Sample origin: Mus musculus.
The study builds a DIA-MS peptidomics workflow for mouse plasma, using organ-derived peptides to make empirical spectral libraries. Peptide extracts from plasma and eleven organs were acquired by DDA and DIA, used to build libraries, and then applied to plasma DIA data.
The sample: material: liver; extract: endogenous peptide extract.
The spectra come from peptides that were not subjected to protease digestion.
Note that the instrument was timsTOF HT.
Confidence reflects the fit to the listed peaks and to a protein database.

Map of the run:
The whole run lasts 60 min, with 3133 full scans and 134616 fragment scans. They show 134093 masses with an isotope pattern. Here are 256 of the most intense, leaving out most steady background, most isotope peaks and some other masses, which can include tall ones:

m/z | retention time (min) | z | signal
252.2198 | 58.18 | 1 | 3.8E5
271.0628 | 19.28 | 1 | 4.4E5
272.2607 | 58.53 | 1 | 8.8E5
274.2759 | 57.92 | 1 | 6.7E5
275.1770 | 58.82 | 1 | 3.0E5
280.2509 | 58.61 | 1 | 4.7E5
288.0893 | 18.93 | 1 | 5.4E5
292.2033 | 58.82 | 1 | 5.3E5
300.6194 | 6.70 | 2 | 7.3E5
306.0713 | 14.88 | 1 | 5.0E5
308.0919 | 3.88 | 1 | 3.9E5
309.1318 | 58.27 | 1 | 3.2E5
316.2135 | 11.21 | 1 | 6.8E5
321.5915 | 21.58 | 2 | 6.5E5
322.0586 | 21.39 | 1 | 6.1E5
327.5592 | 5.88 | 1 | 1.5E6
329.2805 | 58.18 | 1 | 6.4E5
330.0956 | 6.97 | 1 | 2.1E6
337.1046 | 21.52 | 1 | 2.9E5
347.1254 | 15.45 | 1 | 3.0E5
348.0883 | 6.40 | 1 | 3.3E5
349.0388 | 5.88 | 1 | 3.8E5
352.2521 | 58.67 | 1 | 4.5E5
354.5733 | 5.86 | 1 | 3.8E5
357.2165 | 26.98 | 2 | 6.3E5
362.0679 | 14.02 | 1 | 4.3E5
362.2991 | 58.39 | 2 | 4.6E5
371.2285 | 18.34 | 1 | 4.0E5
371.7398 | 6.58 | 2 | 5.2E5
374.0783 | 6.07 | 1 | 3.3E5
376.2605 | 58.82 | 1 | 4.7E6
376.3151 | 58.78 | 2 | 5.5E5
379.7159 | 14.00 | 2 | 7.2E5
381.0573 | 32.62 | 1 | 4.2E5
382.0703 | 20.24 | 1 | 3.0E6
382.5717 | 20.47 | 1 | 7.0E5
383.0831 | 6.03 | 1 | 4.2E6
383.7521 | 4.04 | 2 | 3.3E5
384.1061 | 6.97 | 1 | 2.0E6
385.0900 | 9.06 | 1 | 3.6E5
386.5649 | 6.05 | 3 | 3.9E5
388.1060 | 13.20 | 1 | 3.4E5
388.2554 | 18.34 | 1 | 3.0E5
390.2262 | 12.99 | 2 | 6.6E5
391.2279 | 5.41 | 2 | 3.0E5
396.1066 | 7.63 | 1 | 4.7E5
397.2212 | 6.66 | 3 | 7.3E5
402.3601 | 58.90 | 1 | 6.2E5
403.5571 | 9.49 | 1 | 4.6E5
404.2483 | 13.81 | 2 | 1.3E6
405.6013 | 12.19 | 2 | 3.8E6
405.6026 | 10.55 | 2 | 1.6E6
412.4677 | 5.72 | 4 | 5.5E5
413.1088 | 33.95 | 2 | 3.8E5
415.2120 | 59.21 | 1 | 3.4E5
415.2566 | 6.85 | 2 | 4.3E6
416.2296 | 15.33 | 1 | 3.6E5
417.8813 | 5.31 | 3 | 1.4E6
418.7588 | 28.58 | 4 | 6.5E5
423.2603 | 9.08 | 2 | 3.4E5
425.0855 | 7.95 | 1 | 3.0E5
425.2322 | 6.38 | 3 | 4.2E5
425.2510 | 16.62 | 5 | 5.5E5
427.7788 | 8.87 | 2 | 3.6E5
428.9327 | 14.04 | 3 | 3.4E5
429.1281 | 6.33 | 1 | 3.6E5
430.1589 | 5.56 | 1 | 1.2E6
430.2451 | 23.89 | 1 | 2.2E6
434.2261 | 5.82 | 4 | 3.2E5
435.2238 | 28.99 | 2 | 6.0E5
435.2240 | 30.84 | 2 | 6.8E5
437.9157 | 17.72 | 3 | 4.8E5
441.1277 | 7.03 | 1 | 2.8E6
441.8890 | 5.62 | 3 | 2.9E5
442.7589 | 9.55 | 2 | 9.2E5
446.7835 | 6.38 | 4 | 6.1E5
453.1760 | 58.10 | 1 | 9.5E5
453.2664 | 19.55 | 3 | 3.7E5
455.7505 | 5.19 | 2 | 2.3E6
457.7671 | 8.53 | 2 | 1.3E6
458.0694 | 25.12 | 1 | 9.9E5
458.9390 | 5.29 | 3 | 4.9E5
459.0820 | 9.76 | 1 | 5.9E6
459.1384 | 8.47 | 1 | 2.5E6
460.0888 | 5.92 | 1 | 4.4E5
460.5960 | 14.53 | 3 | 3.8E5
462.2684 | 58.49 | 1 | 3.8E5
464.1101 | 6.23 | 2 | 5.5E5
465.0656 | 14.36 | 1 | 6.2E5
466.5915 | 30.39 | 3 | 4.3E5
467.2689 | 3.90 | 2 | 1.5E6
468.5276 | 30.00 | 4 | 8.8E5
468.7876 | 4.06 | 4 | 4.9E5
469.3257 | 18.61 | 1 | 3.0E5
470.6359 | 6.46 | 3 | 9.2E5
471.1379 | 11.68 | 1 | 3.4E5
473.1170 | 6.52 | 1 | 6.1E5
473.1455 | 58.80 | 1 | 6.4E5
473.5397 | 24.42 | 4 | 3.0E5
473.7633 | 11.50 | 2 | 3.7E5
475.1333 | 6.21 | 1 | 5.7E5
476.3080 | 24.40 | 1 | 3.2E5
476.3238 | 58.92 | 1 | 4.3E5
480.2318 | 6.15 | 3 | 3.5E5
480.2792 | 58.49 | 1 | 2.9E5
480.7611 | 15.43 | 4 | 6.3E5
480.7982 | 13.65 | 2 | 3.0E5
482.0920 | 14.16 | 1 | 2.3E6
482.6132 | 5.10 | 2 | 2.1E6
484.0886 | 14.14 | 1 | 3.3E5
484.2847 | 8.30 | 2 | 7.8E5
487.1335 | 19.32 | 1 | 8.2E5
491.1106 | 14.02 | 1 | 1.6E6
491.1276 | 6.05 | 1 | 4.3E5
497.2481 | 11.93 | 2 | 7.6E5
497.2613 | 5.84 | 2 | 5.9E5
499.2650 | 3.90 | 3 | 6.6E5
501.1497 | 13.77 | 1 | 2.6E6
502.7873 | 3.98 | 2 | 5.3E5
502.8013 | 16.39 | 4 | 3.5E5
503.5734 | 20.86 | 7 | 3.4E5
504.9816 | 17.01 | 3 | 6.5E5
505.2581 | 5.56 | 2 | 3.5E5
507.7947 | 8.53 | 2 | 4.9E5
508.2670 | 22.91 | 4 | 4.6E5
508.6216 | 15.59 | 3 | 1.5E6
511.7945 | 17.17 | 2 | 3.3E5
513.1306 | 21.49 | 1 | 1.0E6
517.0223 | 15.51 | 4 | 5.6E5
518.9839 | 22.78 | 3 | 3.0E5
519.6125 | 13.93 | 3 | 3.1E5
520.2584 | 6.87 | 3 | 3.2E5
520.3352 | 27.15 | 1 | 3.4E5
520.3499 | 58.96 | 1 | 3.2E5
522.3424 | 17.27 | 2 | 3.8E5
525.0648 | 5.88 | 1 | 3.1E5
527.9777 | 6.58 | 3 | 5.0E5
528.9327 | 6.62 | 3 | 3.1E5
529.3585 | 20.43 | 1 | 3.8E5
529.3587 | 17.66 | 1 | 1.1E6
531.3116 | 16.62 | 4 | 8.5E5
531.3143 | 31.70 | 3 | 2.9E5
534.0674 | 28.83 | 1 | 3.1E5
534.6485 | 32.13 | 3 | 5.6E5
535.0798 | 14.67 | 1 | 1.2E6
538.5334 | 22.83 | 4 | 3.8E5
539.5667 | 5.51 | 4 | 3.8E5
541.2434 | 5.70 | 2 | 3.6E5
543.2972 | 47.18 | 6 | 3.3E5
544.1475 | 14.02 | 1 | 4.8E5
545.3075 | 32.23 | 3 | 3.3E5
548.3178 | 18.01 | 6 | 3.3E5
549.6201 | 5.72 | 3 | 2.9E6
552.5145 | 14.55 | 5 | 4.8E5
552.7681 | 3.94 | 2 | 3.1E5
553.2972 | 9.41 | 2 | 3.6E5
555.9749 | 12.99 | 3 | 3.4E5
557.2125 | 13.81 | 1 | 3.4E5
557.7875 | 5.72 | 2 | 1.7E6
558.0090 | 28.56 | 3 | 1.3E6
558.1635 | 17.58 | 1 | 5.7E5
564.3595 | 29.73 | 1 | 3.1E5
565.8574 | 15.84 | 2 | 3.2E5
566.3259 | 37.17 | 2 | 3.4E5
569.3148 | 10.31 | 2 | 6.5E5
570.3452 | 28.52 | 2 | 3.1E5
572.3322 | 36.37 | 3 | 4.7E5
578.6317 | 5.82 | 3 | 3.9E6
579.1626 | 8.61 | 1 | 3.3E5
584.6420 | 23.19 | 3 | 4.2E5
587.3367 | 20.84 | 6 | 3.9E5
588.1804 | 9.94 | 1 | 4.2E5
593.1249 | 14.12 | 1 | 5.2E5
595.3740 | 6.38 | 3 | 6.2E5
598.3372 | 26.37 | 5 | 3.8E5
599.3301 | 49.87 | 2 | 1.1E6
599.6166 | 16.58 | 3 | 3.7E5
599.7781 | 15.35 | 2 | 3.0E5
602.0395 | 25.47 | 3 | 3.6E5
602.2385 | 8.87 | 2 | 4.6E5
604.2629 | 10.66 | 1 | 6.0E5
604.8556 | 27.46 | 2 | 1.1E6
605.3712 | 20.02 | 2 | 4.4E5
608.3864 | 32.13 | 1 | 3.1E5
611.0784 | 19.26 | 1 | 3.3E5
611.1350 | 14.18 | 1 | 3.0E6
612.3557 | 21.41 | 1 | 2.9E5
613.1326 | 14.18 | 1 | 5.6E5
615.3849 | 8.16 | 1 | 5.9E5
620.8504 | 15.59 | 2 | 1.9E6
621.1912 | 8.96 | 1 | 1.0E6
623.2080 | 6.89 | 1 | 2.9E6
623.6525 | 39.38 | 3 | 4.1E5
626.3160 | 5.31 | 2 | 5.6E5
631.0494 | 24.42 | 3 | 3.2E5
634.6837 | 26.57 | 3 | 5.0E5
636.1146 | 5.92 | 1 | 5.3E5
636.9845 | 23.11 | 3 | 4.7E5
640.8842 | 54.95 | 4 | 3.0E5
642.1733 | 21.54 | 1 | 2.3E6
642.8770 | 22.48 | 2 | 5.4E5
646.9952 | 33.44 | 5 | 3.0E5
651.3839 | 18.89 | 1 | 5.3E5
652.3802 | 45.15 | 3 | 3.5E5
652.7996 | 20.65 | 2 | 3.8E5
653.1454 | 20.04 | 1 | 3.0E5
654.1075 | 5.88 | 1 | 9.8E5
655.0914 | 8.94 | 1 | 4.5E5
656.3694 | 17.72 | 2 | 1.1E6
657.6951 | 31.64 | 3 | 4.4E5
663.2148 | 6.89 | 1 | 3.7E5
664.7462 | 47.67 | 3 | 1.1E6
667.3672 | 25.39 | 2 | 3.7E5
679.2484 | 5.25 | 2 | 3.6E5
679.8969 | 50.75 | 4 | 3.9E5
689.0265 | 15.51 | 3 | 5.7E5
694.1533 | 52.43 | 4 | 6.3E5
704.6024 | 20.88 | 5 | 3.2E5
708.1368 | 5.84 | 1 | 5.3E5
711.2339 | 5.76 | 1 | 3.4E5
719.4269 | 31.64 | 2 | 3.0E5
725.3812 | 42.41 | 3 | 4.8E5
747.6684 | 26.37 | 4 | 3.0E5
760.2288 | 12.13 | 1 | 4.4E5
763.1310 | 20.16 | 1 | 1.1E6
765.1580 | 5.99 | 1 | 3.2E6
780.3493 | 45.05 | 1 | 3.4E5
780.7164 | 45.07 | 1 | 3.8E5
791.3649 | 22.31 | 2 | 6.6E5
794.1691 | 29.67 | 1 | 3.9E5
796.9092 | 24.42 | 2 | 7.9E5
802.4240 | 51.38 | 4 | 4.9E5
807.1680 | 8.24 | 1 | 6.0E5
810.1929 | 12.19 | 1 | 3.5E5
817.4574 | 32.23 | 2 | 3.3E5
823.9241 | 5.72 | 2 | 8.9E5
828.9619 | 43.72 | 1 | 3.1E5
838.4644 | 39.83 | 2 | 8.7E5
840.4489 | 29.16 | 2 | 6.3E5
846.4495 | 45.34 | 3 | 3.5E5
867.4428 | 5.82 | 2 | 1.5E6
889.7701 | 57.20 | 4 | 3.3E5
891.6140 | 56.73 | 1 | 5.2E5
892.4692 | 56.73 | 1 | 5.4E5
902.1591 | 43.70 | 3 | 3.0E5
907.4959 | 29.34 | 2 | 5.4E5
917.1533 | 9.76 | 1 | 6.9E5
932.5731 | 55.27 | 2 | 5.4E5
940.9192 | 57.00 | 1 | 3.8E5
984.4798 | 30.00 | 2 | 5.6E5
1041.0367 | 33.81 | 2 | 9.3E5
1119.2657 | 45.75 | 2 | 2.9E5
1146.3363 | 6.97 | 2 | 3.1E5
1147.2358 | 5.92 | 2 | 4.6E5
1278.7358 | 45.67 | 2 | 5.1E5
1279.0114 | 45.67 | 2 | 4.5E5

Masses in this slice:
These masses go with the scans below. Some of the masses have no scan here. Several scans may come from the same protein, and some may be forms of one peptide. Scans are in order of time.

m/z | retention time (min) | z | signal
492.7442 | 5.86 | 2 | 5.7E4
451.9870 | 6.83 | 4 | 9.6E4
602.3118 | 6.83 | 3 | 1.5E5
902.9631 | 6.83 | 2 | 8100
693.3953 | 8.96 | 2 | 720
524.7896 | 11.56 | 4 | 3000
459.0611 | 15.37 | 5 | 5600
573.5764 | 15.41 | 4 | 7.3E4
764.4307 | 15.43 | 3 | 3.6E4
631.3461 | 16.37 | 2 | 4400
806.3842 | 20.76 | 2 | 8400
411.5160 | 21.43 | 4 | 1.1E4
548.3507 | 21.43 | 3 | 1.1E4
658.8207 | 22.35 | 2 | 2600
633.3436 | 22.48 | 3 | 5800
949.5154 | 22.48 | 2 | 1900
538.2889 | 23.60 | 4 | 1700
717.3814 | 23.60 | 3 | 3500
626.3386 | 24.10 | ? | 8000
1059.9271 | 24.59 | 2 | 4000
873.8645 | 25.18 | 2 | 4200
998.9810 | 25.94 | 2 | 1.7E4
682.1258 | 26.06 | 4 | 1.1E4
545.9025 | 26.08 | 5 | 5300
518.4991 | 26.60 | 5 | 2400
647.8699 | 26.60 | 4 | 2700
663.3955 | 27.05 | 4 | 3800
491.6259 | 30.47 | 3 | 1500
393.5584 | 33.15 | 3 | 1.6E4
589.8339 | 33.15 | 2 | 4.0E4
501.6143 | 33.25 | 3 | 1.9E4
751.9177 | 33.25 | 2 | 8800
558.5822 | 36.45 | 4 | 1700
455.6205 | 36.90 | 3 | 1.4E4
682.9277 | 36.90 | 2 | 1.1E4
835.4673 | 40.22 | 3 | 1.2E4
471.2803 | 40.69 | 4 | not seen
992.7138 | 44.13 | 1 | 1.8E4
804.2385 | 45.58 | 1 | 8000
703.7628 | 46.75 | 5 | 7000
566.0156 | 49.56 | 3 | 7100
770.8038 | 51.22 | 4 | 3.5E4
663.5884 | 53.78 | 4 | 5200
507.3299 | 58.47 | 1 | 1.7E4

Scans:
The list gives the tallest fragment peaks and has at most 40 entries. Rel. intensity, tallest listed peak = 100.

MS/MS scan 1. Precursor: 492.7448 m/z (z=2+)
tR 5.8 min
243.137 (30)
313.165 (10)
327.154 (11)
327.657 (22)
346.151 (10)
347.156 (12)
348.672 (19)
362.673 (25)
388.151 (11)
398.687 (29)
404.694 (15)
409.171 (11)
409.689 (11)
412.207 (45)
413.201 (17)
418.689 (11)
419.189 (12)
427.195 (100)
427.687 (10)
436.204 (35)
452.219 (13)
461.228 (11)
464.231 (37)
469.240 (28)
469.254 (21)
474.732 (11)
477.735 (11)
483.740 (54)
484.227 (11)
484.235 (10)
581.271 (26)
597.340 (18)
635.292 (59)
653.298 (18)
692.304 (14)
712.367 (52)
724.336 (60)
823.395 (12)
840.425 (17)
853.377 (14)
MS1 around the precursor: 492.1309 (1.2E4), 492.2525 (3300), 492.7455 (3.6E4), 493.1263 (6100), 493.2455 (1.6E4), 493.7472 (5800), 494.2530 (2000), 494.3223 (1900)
Marked peaks: {"y4": 469.240, "y5": 597.340, "y6": 712.367, "y7": 840.425, "y8^2": 464.231, "b4": 388.151, "b6": 653.298, "b6^2": 327.154, "b7": 724.336, "b7^2": 362.673, "b8": 853.377, "b8^2": 427.195, "y2-H2O": 243.137, "y7-NH3": 823.395, "y7-NH3^2": 412.207, "b6-H2O": 635.292, "precursor-H2O^2": 483.740, "precursor-NH3^2": 484.227}
Best match: GSQDKHAEL
Match confidence: 0.99

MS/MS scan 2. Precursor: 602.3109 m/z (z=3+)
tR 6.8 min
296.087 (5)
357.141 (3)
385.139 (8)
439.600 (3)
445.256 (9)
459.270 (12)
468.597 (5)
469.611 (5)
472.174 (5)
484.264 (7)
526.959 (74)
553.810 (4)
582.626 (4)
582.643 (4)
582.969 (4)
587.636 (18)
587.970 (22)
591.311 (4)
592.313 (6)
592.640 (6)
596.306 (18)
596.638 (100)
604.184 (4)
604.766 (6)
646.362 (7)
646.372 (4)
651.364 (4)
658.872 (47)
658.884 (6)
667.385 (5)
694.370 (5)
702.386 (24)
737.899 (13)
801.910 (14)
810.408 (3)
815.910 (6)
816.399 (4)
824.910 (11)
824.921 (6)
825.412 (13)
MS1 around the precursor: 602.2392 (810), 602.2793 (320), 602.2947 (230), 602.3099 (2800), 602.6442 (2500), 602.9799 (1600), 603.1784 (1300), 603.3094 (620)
Marked peaks: {"y4": 459.270, "y8^2": 484.264, "y11^2": 667.385, "y14^3": 526.959, "b4": 385.139, "b5": 472.174, "b15^2": 815.910, "y11-NH3^2": 658.872, "y12-NH3^2": 702.386, "y13-NH3^2": 737.899, "b3-H2O": 296.087, "a4": 357.141, "precursor-H2O^3": 596.306, "precursor-NH3^3": 596.638}
Best match: [Gln->pyro-Glu]-QDSASPIRNTHRGQVR
Match confidence: 0.90

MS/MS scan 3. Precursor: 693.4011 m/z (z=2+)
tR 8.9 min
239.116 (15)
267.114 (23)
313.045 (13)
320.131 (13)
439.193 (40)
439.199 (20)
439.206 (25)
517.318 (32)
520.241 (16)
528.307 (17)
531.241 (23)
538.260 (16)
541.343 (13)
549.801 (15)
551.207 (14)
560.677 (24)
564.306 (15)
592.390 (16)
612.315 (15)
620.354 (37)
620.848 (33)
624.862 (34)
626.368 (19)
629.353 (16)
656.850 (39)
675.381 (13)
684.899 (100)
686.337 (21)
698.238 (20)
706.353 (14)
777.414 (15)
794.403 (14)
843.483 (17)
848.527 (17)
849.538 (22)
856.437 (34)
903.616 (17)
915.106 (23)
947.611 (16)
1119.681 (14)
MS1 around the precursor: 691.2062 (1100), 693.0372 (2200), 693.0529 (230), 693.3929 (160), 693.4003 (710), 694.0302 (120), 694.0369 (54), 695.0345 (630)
Marked peaks: {"y5": 592.390, "y8": 848.527, "y9": 947.611, "y11": 1119.681, "y12^2": 624.862, "b2": 267.114, "b4": 439.193, "b5": 538.260, "b8": 794.403, "b12^2": 620.354, "b3-H2O": 320.131, "b5-H2O": 520.241, "b7-NH3": 706.353, "a2": 239.116, "precursor-NH3^2": 684.899}
Best match: HEATVGKAKGFLK
Match confidence: 0.99

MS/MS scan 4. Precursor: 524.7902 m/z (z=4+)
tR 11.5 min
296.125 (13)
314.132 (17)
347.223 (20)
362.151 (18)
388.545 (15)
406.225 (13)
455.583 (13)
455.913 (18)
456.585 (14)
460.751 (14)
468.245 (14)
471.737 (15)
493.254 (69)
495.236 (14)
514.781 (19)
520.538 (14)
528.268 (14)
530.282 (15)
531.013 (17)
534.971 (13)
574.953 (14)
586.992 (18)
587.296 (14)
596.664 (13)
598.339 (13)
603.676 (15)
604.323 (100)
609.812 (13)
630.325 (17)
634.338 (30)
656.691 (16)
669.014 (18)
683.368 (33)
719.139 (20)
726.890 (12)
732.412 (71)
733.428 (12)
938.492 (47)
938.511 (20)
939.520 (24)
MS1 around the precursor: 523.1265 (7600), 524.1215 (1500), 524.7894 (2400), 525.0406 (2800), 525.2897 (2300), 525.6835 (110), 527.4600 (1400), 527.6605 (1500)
Marked peaks: {"y8": 938.511, "y11^2": 634.338, "y12^3": 455.583, "b5": 604.323, "b6": 732.412, "y8-H2O^2": 460.751, "b5-NH3": 587.296, "precursor-NH3^4": 520.538, "y12^3 13C": 455.913, "y8 13C": 939.520}
Best match: RFDGKKPDTLGSNTRLYK
Match confidence: 0.60

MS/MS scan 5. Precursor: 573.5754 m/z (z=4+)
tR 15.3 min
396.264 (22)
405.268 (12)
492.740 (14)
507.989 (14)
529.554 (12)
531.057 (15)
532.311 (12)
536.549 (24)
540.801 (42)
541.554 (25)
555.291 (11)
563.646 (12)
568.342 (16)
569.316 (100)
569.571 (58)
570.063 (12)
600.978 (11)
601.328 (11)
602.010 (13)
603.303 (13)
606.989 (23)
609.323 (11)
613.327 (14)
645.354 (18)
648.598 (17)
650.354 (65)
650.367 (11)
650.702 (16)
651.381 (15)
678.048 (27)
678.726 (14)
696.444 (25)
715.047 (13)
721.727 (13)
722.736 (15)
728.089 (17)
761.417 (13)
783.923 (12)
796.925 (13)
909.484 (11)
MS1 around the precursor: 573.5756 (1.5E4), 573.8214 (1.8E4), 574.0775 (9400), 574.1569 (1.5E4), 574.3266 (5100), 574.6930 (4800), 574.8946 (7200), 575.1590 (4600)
Marked peaks: {"y9^2": 492.740, "y11^2": 613.327, "y17^3": 650.354, "y19^3": 721.727, "b5": 568.342, "b6": 696.444, "b7^2": 405.268, "b7-H2O^2": 396.264, "precursor-NH3^4": 569.316, "precursor-NH3^4 13C": 569.571}
Best match: KTLPQKIQELKGSQDKHAEL
Match confidence: 0.90

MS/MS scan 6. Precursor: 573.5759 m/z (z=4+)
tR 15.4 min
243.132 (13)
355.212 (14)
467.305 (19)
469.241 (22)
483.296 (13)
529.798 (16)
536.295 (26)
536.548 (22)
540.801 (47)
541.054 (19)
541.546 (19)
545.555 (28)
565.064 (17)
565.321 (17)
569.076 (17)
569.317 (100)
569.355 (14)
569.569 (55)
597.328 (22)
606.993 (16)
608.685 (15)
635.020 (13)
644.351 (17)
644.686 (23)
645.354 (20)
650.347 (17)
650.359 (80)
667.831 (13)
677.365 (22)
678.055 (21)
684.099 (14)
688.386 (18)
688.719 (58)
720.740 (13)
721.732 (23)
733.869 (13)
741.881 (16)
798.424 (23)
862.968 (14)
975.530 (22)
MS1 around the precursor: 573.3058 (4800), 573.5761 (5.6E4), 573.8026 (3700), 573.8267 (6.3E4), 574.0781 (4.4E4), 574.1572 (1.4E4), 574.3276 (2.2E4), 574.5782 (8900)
Marked peaks: {"y4": 469.241, "y13^2": 741.881, "y14^2": 798.424, "y17^3": 650.359, "y19^3": 721.732, "y2-H2O": 243.132, "precursor-H2O^4": 569.076, "precursor-NH3^4": 569.317, "precursor-NH3^4 13C": 569.569}
Best match: KTLPQKIQELKGSQDKHAEL
Match confidence: 0.90

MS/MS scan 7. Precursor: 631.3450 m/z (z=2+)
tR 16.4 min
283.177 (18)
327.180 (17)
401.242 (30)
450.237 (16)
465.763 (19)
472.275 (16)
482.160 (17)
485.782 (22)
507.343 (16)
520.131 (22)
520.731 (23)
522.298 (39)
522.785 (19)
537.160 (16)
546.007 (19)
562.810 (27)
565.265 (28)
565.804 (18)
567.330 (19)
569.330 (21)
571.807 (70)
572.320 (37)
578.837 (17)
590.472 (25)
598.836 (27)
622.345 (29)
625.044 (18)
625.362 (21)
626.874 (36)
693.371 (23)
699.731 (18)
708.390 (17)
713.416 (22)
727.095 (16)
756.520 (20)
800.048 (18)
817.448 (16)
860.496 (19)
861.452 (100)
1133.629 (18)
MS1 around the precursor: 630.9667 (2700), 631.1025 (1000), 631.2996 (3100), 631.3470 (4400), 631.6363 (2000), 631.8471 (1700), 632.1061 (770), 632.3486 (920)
Marked peaks: {"y4": 401.242, "y5": 472.275, "y6": 569.330, "y8": 860.496, "b5": 565.265, "b6": 693.371, "b8": 861.452, "b11^2": 571.807, "y9-H2O^2": 485.782, "b11-H2O^2": 562.810, "precursor-H2O^2": 622.345}
Best match: [Acetyl]-SGSKYKPAPLAT
Match confidence: 0.99

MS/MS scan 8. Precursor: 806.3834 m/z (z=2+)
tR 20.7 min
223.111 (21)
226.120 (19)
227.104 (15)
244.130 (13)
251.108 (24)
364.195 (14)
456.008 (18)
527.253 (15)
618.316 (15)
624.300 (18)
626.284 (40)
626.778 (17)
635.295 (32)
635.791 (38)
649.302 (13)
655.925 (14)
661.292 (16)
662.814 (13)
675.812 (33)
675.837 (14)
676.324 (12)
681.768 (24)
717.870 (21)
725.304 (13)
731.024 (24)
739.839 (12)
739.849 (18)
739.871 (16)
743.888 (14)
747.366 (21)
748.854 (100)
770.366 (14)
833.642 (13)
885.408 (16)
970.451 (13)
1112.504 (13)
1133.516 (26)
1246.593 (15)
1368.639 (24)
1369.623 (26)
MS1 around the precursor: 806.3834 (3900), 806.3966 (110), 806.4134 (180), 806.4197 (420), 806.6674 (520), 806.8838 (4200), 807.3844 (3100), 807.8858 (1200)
Marked peaks: {"y2": 244.130, "b4": 527.253, "b7": 885.408, "b11^2": 635.295, "b12": 1368.639, "b13^2": 748.854, "y2-H2O": 226.120, "y2-NH3": 227.104, "b11-H2O^2": 626.284, "b11-NH3^2": 626.778, "b12-H2O^2": 675.812, "b13-H2O^2": 739.849, "a2": 223.111}
Best match: SYIYDKDPEGTVQP
Match confidence: 0.90

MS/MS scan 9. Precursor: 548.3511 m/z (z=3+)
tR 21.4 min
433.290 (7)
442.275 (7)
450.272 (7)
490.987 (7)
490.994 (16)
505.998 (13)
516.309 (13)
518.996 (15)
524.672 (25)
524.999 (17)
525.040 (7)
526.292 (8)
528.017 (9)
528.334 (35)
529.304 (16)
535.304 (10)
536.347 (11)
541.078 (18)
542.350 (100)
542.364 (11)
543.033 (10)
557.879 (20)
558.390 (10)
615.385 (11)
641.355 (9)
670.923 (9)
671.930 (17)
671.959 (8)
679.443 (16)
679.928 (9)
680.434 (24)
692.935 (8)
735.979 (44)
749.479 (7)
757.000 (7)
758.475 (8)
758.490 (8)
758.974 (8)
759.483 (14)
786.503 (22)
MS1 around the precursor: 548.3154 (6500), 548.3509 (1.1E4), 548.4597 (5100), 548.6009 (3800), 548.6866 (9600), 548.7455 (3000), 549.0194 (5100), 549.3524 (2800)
Marked peaks: {"y9^2": 557.879, "y10^2": 615.385, "y11^2": 679.443, "y12^2": 735.979, "y12^3": 490.994, "y13^2": 786.503, "y13^3": 524.672, "b5": 529.304, "b8^2": 450.272, "b9^2": 528.334, "y11-NH3^2": 670.923, "precursor-H2O^3": 542.350}
Best match: ATLKDITRRLKSIK
Match confidence: 0.90

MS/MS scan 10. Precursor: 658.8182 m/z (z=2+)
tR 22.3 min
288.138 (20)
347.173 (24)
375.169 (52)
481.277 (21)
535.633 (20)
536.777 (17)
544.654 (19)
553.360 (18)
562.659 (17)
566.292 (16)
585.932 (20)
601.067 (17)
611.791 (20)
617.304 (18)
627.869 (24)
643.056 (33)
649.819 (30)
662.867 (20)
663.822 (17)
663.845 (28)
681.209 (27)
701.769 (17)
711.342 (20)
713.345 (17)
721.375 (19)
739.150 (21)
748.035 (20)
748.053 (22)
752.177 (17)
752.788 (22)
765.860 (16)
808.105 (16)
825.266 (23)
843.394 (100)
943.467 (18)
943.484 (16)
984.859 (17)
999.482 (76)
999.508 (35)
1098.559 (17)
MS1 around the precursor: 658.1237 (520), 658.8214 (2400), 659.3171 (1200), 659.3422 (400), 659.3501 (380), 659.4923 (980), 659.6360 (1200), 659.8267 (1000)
Marked peaks: {"y5": 566.292, "y7": 843.394, "y9": 999.482, "y10": 1098.559, "b4": 375.169, "a4": 347.173, "precursor-H2O^2": 649.819, "MVG internal": 288.138}
Best match: SMVGVYNGKTFN
Match confidence: 0.90

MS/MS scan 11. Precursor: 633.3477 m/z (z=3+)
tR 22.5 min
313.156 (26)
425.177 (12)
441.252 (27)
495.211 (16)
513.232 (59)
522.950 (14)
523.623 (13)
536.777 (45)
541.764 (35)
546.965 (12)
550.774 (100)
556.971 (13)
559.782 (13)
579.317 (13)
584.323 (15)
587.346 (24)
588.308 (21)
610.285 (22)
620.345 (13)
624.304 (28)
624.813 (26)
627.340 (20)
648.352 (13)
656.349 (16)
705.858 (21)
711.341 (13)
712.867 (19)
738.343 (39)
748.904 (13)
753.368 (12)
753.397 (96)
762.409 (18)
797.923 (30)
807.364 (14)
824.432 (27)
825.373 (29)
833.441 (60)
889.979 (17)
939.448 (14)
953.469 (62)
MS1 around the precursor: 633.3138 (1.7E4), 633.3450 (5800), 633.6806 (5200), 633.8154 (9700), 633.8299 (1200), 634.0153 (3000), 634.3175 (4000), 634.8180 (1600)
Marked peaks: {"b12^2": 648.352, "b13^2": 712.867, "b14^2": 762.409, "b15^2": 797.923, "b16^2": 833.441, "b17^2": 889.979, "b14-H2O^2": 753.397, "b16-H2O^2": 824.432, "precursor-H2O^3": 627.340}
Best match: AIHSSVAKQMKNEVAALT
Match confidence: 0.90

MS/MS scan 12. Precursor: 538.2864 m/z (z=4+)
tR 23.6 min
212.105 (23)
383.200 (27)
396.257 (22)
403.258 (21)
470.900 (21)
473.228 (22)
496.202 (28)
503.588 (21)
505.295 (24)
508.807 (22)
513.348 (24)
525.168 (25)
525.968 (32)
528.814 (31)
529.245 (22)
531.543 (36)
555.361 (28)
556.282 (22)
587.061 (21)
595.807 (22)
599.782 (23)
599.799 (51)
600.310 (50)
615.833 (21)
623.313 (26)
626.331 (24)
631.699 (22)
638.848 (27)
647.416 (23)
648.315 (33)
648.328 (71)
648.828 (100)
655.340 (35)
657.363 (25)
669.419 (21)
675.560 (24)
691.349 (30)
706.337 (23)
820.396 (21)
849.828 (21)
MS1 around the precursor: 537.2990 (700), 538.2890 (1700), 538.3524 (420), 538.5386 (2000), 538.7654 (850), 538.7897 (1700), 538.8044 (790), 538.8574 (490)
Marked peaks: {"y6": 691.349, "y7": 820.396, "y9^2": 556.282, "y10^2": 599.799, "y11^2": 648.328, "y12^3": 470.900, "b5": 513.348, "b4-H2O": 396.257, "b12-NH3^2": 657.363, "NAMR internal": 473.228, "y11^2 13C": 648.828}
Best match: ALKTVINDPSYKENAMRLS
Match confidence: 0.90

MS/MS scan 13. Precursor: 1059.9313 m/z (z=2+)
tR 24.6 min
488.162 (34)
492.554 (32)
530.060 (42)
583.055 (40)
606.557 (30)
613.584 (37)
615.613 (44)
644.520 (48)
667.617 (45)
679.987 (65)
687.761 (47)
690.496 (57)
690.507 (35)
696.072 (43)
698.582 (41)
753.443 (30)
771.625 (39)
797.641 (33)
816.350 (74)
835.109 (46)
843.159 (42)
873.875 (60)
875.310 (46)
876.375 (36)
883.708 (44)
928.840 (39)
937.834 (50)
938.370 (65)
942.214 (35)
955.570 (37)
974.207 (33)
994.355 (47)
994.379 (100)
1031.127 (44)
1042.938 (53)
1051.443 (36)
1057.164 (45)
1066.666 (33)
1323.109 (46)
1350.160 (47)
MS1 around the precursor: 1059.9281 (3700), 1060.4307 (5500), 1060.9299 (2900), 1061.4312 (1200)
Marked peaks: {"y7": 876.375, "y13^2": 816.350, "y14^2": 873.875, "y15^2": 938.370, "b5": 488.162, "b16^2": 937.834, "b17^2": 994.379, "b16-H2O^2": 928.840}
Best match: GGEEDPREDEEEEEDELL
Match confidence: 0.90

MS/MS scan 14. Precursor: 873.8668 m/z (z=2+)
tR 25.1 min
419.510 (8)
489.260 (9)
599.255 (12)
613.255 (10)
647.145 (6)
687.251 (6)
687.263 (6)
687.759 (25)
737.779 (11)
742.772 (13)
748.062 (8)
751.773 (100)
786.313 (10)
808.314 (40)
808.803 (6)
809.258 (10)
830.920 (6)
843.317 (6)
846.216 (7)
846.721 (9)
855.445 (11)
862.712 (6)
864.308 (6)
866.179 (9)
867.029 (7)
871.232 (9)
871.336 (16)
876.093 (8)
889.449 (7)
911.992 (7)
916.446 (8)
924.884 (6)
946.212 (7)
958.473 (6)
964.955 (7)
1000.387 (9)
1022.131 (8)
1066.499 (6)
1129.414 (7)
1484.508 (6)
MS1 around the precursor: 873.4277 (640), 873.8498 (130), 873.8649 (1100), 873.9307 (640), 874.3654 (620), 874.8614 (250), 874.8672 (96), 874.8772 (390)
Marked peaks: {"y4": 489.260, "b5": 613.255, "b7": 871.336, "b8": 1000.387, "b9": 1129.414, "b11^2": 687.251, "b12^2": 751.773, "b13^2": 808.314, "b12-H2O": 1484.508, "b12-H2O^2": 742.772}
Best match: DPREDEEEEEDELL
Match confidence: 0.99

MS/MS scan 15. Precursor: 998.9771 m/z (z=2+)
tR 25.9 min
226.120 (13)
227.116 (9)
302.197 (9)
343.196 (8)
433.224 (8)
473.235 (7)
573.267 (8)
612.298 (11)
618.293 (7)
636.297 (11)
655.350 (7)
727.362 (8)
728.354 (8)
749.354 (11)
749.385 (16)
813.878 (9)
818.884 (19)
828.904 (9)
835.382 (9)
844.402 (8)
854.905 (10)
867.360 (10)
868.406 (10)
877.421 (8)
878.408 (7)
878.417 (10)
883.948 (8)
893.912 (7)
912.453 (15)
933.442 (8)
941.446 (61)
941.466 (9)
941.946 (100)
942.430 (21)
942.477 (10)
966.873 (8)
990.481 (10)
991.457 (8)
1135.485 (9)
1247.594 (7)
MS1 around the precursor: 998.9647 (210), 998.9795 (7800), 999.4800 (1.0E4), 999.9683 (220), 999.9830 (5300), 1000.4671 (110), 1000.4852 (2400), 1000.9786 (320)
Marked peaks: {"y3": 343.196, "y7": 727.362, "b6": 473.235, "b7": 636.297, "b8": 749.385, "b9": 912.453, "b17^2": 877.421, "b18^2": 941.446, "y2-H2O": 226.120, "y6-H2O": 612.298, "b7-H2O": 618.293, "b16-H2O^2": 818.884, "b17-H2O^2": 868.406, "precursor-NH3^2": 990.481, "b18^2 13C": 941.946}
Best match: TGAVGSYIYDKDPEGTVQP
Match confidence: 0.90

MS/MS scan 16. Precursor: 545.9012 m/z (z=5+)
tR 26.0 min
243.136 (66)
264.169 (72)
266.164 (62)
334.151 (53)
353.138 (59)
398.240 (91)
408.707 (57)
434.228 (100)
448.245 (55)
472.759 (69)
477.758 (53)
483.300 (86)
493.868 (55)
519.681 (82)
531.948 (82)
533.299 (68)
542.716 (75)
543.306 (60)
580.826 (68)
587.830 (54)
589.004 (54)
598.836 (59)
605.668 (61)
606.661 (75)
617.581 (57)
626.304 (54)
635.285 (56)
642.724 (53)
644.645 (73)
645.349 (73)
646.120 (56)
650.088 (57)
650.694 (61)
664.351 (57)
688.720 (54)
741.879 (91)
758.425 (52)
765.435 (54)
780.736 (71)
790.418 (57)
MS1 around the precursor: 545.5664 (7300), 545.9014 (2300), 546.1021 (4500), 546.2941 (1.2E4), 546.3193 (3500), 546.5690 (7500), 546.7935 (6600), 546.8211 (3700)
Marked peaks: {"y13^2": 741.879, "b2": 334.151, "b5": 664.351, "y2-H2O": 243.136}
Best match: FWTKTLPQKIQELKGSQDKHAEL
Match confidence: 0.60

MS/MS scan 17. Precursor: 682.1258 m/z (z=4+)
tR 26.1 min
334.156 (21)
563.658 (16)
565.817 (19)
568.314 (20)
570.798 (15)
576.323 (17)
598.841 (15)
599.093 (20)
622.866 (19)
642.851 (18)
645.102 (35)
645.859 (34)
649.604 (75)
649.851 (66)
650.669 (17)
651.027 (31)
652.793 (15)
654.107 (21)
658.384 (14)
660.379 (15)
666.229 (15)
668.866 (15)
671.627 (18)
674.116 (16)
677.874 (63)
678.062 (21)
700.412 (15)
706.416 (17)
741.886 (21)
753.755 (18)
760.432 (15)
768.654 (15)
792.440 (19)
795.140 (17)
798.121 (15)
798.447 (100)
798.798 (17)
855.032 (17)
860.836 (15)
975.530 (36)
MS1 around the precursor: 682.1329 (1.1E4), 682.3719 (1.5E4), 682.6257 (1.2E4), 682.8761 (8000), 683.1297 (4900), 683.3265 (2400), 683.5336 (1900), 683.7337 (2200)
Marked peaks: {"y13^2": 741.886, "y21^3": 798.121, "b2": 334.156, "b9^2": 565.817, "b13-H2O^2": 798.447, "precursor-NH3^4": 677.874}
Best match: FWTKTLPQKIQELKGSQDKHAEL
Match confidence: 0.60

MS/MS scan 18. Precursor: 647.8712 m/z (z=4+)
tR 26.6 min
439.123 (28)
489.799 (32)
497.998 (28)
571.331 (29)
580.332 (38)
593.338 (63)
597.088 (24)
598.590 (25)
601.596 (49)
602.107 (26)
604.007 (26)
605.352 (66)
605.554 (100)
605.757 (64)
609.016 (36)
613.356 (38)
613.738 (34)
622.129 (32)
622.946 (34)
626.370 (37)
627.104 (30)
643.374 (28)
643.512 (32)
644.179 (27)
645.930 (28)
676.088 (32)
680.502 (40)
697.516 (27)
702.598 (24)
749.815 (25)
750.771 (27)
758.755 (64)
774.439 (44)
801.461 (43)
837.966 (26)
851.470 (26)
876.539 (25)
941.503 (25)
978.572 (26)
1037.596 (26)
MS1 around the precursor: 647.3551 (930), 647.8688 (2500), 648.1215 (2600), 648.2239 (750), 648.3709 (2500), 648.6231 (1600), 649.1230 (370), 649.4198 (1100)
Marked peaks: {"y5": 593.338, "y9": 978.572, "y9^2": 489.799, "y21^3": 758.755, "y22^3": 801.461, "b16^3": 580.332, "b17^3": 613.356, "precursor-H2O^4": 643.374}
Best match: SVKDTDLSRNIPGKVKVSAPNLLH
Match confidence: 0.65
Lower-ranked matches: NYIHRIGRGGRFGRKGVAINFVT (0.10)
The evidence is split between these peptides.

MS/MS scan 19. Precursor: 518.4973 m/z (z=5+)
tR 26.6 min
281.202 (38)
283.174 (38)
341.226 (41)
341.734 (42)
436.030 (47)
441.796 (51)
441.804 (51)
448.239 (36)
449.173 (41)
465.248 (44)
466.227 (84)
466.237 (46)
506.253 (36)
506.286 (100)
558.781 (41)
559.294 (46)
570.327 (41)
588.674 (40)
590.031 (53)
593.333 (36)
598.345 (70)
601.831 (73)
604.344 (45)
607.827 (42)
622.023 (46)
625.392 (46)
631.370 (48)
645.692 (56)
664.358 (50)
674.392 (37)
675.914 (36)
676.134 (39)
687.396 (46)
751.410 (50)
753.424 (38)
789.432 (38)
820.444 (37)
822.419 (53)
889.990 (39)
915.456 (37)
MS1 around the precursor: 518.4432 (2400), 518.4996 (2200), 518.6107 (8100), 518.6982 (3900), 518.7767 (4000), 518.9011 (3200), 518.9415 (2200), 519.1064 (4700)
Marked peaks: {"y5": 593.333, "y7": 751.410, "b10^2": 558.781}
Best match: SVKDTDLSRNIPGKVKVSAPNLLH
Match confidence: 0.60

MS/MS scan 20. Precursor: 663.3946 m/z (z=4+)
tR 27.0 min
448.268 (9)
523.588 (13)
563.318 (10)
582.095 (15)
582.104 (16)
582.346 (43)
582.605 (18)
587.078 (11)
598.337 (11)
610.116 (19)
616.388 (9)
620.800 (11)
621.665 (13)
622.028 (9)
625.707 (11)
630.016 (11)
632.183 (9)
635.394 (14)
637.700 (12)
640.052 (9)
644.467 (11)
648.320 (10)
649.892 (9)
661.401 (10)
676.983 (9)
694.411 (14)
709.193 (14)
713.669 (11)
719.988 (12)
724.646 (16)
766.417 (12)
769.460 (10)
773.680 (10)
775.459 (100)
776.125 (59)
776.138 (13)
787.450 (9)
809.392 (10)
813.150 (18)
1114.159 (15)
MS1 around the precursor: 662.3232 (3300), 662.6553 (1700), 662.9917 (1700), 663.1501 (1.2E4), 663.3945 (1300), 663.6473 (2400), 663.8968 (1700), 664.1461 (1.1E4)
Marked peaks: nothing assigned
Best match: not identified

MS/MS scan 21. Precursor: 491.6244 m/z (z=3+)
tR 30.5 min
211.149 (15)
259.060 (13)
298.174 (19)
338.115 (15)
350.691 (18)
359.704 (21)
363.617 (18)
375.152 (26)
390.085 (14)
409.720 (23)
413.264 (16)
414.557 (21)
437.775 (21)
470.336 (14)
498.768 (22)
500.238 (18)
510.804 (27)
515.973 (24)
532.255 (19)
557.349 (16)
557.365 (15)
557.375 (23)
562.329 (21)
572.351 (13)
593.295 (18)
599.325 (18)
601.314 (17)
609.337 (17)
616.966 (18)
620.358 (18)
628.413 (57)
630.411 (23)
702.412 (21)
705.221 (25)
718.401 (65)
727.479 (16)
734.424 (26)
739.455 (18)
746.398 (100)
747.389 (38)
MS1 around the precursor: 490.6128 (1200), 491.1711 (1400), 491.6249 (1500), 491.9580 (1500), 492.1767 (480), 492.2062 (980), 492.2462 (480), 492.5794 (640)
Marked peaks: {"y4": 470.336, "y5": 557.365, "y6": 628.413, "y7": 727.479, "y8^2": 437.775, "b7": 599.325, "b8": 746.398, "a8": 718.401}
Best match: GGIRGTGFVASPLLK
Match confidence: 0.90

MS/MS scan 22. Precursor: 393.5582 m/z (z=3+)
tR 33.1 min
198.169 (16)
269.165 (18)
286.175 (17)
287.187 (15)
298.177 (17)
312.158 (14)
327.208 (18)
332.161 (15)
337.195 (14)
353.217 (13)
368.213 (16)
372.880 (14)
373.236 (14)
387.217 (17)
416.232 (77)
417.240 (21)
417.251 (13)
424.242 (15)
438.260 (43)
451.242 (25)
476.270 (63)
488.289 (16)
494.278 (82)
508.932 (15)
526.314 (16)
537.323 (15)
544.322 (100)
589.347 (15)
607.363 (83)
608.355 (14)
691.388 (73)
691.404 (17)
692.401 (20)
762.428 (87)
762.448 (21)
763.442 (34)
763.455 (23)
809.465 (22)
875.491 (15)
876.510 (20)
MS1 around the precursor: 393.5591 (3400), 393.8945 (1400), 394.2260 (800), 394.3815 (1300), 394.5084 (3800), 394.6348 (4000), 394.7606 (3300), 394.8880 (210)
Marked peaks: {"y2": 269.165, "y3": 416.232, "y4": 544.322, "y5": 691.388, "y6": 762.428, "y7^2": 438.260, "b4": 417.240, "b7": 763.442, "y4-H2O": 526.314, "TLA internal": 286.175, "AFKF internal": 494.278}
Best match: TTTLAFKFLH
Match confidence: 0.99

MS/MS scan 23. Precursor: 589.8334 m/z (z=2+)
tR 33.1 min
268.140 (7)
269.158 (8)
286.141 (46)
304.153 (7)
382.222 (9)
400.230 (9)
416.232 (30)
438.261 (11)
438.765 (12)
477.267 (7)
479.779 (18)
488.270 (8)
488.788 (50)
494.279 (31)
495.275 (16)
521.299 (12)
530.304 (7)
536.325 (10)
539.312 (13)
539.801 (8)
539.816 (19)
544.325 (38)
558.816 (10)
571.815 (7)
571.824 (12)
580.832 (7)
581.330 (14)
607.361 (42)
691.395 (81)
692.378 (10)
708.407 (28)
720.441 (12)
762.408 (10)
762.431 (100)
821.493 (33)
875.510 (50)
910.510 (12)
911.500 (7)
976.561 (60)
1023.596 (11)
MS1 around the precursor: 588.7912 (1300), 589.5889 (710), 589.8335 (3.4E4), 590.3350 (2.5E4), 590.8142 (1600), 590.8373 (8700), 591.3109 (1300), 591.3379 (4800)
The same neutral mass as scan 22, in a different charge state and at about the same time. Recurring here: scan 22's y2, y3, y4, y5, y6 and y7^2.
Marked peaks: {"y2": 269.158, "y3": 416.232, "y4": 544.325, "y5": 691.395, "y6": 762.431, "y7": 875.510, "y7^2": 438.261, "y8": 976.561, "y8^2": 488.788, "y9^2": 539.312, "b3": 304.153, "b5": 488.270, "b7^2": 382.222, "b8": 910.510, "b9": 1023.596, "y8-H2O^2": 479.779, "y9-H2O^2": 530.304, "b3-H2O": 286.141, "precursor-H2O^2": 580.832, "precursor-NH3^2": 581.330, "AFKF internal": 494.279, "FKFL internal": 536.325, "y7^2 13C": 438.765}
Best match: TTTLAFKFLH
Match confidence: 0.99

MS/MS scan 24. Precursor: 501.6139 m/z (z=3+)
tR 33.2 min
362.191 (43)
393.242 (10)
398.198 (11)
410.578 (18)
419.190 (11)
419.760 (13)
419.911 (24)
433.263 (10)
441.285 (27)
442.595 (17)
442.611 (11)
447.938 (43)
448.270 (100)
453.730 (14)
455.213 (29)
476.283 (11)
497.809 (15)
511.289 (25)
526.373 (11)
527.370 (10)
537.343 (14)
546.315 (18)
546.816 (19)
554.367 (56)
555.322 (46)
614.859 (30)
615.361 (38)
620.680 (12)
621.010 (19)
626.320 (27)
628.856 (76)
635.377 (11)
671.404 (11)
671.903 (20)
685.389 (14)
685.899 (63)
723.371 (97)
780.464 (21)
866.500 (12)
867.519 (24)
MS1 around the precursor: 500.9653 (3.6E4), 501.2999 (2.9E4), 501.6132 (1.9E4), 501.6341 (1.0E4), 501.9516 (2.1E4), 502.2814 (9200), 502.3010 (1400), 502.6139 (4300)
Marked peaks: {"y4": 511.289, "y5": 626.320, "y6": 723.371, "y6^2": 362.191, "b4": 441.285, "b5": 554.367, "b7": 780.464, "b5-NH3": 537.343, "a5": 526.373, "EPDL internal": 455.213}
Best match: KALQLPEPDLEIH
Match confidence: 0.99

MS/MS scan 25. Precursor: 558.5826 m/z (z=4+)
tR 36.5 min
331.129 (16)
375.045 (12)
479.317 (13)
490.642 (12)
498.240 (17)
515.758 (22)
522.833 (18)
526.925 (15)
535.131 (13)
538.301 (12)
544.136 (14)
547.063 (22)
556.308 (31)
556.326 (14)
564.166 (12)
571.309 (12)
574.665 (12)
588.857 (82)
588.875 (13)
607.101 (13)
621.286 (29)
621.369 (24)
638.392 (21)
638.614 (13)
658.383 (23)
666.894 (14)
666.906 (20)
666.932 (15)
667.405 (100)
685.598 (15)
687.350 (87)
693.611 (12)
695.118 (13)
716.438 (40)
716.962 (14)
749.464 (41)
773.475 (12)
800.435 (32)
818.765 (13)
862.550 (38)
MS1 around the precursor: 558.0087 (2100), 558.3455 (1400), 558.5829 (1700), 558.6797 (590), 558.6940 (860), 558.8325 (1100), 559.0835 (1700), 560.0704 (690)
Marked peaks: {"y5": 621.369, "y6": 749.464, "y7": 862.550, "y10^2": 588.857, "y11^2": 638.392, "y12^2": 666.906, "y13^2": 716.438, "b6": 556.308, "b7": 687.350, "b8": 800.435, "y12-NH3^2": 658.383, "b6-H2O": 538.301}
Best match: AAGKEVMIVGVGEKIKGILYR
Match confidence: 0.90

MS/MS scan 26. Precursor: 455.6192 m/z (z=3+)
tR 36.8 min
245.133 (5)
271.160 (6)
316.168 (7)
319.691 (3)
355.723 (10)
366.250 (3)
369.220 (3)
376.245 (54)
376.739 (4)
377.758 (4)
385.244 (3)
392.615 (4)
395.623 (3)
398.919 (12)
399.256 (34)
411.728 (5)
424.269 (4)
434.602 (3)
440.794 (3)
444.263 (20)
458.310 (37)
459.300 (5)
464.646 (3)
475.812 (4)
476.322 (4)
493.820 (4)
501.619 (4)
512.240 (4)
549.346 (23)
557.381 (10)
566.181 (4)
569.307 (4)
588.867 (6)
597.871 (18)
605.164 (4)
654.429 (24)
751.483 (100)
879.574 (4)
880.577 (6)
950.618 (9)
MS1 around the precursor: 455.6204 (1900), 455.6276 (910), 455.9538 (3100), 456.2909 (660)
Marked peaks: {"y4": 458.310, "y5": 557.381, "y6": 654.429, "y7": 751.483, "y7^2": 376.245, "y8": 879.574, "y9": 950.618, "y9^2": 475.812, "y10^2": 549.346, "y11^2": 597.871, "y11^3": 398.919, "PFA internal": 316.168, "PFAK internal": 444.263}
Best match: GIPFAKPPVGLLR
Match confidence: 0.99

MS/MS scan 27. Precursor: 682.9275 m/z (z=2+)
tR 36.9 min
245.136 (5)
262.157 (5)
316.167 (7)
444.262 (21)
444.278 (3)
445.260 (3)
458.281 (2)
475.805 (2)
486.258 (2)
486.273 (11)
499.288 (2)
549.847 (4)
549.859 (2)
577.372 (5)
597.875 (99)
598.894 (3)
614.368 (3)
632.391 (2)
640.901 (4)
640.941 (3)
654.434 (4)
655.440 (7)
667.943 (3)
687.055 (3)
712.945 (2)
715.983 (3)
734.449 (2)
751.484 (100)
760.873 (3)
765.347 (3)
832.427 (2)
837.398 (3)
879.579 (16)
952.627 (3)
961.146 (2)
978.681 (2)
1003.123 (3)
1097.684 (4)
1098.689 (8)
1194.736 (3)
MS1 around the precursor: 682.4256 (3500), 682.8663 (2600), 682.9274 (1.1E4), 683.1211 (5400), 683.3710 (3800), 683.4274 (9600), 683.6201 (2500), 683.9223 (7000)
The same neutral mass as scan 26, at another charge and at about the same time. The peaks in common include scan 26's y6, y7, y8 and y11^2.
Marked peaks: {"y6": 654.434, "y7": 751.484, "y8": 879.579, "y10": 1097.684, "y11": 1194.736, "y11^2": 597.875, "b5": 486.273, "b6": 614.368, "y7-NH3": 734.449, "PFA internal": 316.167, "PFAK internal": 444.262, "PPVGLL internal": 577.372}
Best match: GIPFAKPPVGLLR
Match confidence: 0.99

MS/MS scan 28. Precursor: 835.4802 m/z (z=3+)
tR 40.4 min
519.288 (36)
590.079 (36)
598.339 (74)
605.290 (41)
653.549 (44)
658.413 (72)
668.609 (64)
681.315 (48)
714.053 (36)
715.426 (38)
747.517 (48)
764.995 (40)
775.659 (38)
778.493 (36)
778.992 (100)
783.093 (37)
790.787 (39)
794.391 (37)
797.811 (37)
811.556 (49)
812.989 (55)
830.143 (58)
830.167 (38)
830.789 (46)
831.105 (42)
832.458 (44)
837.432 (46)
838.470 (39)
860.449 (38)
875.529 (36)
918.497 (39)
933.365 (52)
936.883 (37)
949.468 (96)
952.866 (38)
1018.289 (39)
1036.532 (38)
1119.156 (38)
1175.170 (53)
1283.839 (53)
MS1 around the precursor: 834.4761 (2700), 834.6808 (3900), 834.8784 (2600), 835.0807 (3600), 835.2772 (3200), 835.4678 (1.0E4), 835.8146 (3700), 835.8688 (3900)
Marked peaks: {"y8": 949.468, "b13^2": 778.493, "b20^2": 1175.170}
Best match: SRQYKLLIKALQLPEPDLEIH
Match confidence: 0.60

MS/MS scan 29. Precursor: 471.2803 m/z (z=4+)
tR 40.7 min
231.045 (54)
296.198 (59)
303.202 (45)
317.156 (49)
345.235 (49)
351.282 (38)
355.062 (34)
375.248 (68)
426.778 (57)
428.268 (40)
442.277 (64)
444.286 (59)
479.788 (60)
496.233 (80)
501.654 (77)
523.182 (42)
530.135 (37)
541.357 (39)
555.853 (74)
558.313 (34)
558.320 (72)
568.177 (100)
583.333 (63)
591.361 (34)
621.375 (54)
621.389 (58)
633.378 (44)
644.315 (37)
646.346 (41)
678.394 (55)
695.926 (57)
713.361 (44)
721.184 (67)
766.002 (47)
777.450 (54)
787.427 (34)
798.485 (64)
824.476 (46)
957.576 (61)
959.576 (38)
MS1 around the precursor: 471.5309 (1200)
Marked peaks: {"y4": 442.277, "y12^2": 678.394}
Best match: VNLSLDGVKSWLKPRLG
Match confidence: 0.60

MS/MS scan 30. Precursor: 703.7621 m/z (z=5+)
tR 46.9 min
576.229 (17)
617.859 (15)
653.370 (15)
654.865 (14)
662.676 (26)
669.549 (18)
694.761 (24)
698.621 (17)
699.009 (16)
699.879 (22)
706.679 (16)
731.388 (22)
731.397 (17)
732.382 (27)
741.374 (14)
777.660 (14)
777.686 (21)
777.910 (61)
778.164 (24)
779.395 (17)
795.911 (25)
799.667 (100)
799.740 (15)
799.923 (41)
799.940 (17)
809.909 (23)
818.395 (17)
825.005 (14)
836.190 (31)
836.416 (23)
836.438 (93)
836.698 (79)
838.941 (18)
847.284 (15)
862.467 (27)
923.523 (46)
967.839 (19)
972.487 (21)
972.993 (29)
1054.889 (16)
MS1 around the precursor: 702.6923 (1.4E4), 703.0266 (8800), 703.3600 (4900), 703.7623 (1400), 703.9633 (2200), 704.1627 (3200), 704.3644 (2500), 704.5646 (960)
Marked peaks: nothing assigned
Best match: unknown

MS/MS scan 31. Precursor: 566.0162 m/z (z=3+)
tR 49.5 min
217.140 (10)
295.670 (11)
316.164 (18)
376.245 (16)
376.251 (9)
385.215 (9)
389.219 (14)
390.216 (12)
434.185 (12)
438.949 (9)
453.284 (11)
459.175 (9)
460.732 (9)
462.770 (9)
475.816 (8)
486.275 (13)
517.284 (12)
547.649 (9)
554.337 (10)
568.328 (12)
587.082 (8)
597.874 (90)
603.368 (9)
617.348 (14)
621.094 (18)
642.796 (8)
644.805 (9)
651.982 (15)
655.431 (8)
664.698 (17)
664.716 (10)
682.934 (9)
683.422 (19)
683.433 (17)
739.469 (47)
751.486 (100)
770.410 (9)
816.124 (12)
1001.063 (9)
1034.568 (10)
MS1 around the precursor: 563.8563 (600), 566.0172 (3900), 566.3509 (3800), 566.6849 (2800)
Against scan 26, the neutral mass is about 331.19 Da heavier. Recurring here: that scan's y7, y7^2, y9^2 and y11^2.
Marked peaks: {"y7": 751.486, "y7^2": 376.245, "y9^2": 475.816, "y11^2": 597.874, "y13^2": 682.934, "y14^2": 739.469, "b4": 389.219, "PFA internal": 316.164}
Best match: AFLGIPFAKPPVGLLR
Match confidence: 0.90

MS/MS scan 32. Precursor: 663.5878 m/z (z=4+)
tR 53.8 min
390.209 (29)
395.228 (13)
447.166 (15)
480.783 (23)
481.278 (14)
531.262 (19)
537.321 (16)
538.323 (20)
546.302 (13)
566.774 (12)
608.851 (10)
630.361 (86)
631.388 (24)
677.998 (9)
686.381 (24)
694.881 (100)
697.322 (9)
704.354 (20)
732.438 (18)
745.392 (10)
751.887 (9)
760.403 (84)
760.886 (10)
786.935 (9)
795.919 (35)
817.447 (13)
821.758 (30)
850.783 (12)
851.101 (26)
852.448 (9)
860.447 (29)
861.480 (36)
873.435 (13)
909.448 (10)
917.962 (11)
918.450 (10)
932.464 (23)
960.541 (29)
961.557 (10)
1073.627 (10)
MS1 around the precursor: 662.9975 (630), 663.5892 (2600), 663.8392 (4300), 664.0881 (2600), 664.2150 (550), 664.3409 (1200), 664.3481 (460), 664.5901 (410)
Marked peaks: {"y3": 390.209, "y5": 631.388, "y6": 732.438, "y7": 861.480, "y8": 960.541, "y8^2": 480.783, "y9": 1073.627, "y9^2": 537.321, "y10^2": 630.361, "y11^2": 694.881, "y12^2": 760.403, "y13^2": 795.919, "y14^2": 860.447, "y15^2": 917.962, "y22^3": 821.758, "y23^3": 850.783, "b8": 704.354, "b9": 817.447, "b10": 932.464, "b11^2": 531.262, "b12^2": 566.774, "y12-NH3^2": 751.887, "y15-NH3^2": 909.448}
Best match: TSATKGTGLDEAMEWLVETLKSRQ
Match confidence: 0.99

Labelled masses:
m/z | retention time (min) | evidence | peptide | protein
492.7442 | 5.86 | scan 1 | GSQDKHAEL | Ces2a
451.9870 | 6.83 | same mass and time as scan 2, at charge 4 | [Gln->pyro-Glu]-QDSASPIRNTHRGQVR | Ces2a
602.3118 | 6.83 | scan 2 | [Gln->pyro-Glu]-QDSASPIRNTHRGQVR | Ces2a
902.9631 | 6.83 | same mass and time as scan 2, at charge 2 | [Gln->pyro-Glu]-QDSASPIRNTHRGQVR | Ces2a
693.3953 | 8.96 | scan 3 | HEATVGKAKGFLK | Acly
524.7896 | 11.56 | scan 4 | RFDGKKPDTLGSNTRLYK (uncertain) | Ugt2b1, if the peptide is right
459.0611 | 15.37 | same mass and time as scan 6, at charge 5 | KTLPQKIQELKGSQDKHAEL | Ces2a
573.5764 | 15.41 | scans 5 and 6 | KTLPQKIQELKGSQDKHAEL | Ces2a
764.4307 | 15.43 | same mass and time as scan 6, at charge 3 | KTLPQKIQELKGSQDKHAEL | Ces2a
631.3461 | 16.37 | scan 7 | [Acetyl]-SGSKYKPAPLAT | Ndufb4
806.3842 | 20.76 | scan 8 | SYIYDKDPEGTVQP | Crip2
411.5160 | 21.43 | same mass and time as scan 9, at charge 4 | ATLKDITRRLKSIK | Atp5f1c
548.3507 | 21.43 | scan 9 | ATLKDITRRLKSIK | Atp5f1c
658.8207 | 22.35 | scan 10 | SMVGVYNGKTFN | Rps15
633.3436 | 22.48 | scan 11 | AIHSSVAKQMKNEVAALT | Atp5f1c
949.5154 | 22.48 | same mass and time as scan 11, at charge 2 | AIHSSVAKQMKNEVAALT | Atp5f1c
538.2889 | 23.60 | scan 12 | ALKTVINDPSYKENAMRLS | Ugt2b1
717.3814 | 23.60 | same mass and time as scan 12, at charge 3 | ALKTVINDPSYKENAMRLS | Ugt2b1
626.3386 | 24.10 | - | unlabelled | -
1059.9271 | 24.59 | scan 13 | GGEEDPREDEEEEEDELL | Gtpbp6
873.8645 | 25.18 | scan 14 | DPREDEEEEEDELL | Gtpbp6
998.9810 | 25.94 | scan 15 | TGAVGSYIYDKDPEGTVQP | Crip2
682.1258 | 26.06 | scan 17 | FWTKTLPQKIQELKGSQDKHAEL (uncertain) | Ces2a, if the peptide is right
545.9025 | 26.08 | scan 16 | FWTKTLPQKIQELKGSQDKHAEL (uncertain) | Ces2a, if the peptide is right
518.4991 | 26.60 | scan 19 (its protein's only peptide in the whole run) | SVKDTDLSRNIPGKVKVSAPNLLH (uncertain) | Nemf, if the peptide is right (rests on one peptide)
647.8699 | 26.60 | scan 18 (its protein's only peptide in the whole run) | SVKDTDLSRNIPGKVKVSAPNLLH (uncertain) | Nemf, if the peptide is right (rests on one peptide)
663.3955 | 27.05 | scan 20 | unlabelled | -
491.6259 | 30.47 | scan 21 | GGIRGTGFVASPLLK | Arsb
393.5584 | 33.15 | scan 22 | TTTLAFKFLH | Psmb5
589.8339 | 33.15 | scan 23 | TTTLAFKFLH | Psmb5
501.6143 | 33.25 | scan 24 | KALQLPEPDLEIH | Tmem126a
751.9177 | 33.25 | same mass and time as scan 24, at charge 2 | KALQLPEPDLEIH | Tmem126a
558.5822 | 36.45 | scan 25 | AAGKEVMIVGVGEKIKGILYR | Atp5f1c
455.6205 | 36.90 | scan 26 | GIPFAKPPVGLLR | Ces2a
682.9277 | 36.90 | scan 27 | GIPFAKPPVGLLR | Ces2a
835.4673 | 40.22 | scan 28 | SRQYKLLIKALQLPEPDLEIH (uncertain) | Tmem126a, if the peptide is right
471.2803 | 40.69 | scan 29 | VNLSLDGVKSWLKPRLG (uncertain) | Acly, if the peptide is right
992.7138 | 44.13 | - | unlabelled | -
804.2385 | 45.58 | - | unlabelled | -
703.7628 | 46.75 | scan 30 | unlabelled | -
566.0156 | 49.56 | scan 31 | AFLGIPFAKPPVGLLR | Ces2a
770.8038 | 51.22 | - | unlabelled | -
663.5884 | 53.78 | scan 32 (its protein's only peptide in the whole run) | TSATKGTGLDEAMEWLVETLKSRQ | Arl1 (rests on one peptide)
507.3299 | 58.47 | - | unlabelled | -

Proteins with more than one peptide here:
- Scans 1, 2, 5, 6, 26, 27 and 31: 5 peptides of Pyrethroid hydrolase Ces2a (Ces2a, Q8QZR3). These scans cover residues 27-42, 57-72 and 539-558 of its 558 residues. Scans 16 and 17 may belong here too.
- Scans 8 and 15: 2 peptides of Cysteine-rich protein 2 (Crip2, Q9DCT8). These scans cover residues 190-208 of its 208 residues.
- Scans 9, 11 and 25: 3 peptides of ATP synthase F(1) complex subunit gamma, mitochondrial (Atp5f1c, Q91VR2). These scans cover residues 26-39 and 105-143 of its 298 residues.
- Scans 13 and 14: 2 peptides of Putative GTP-binding protein 6 (Gtpbp6, Q3U6U5). These scans cover residues 57-74 of its 514 residues.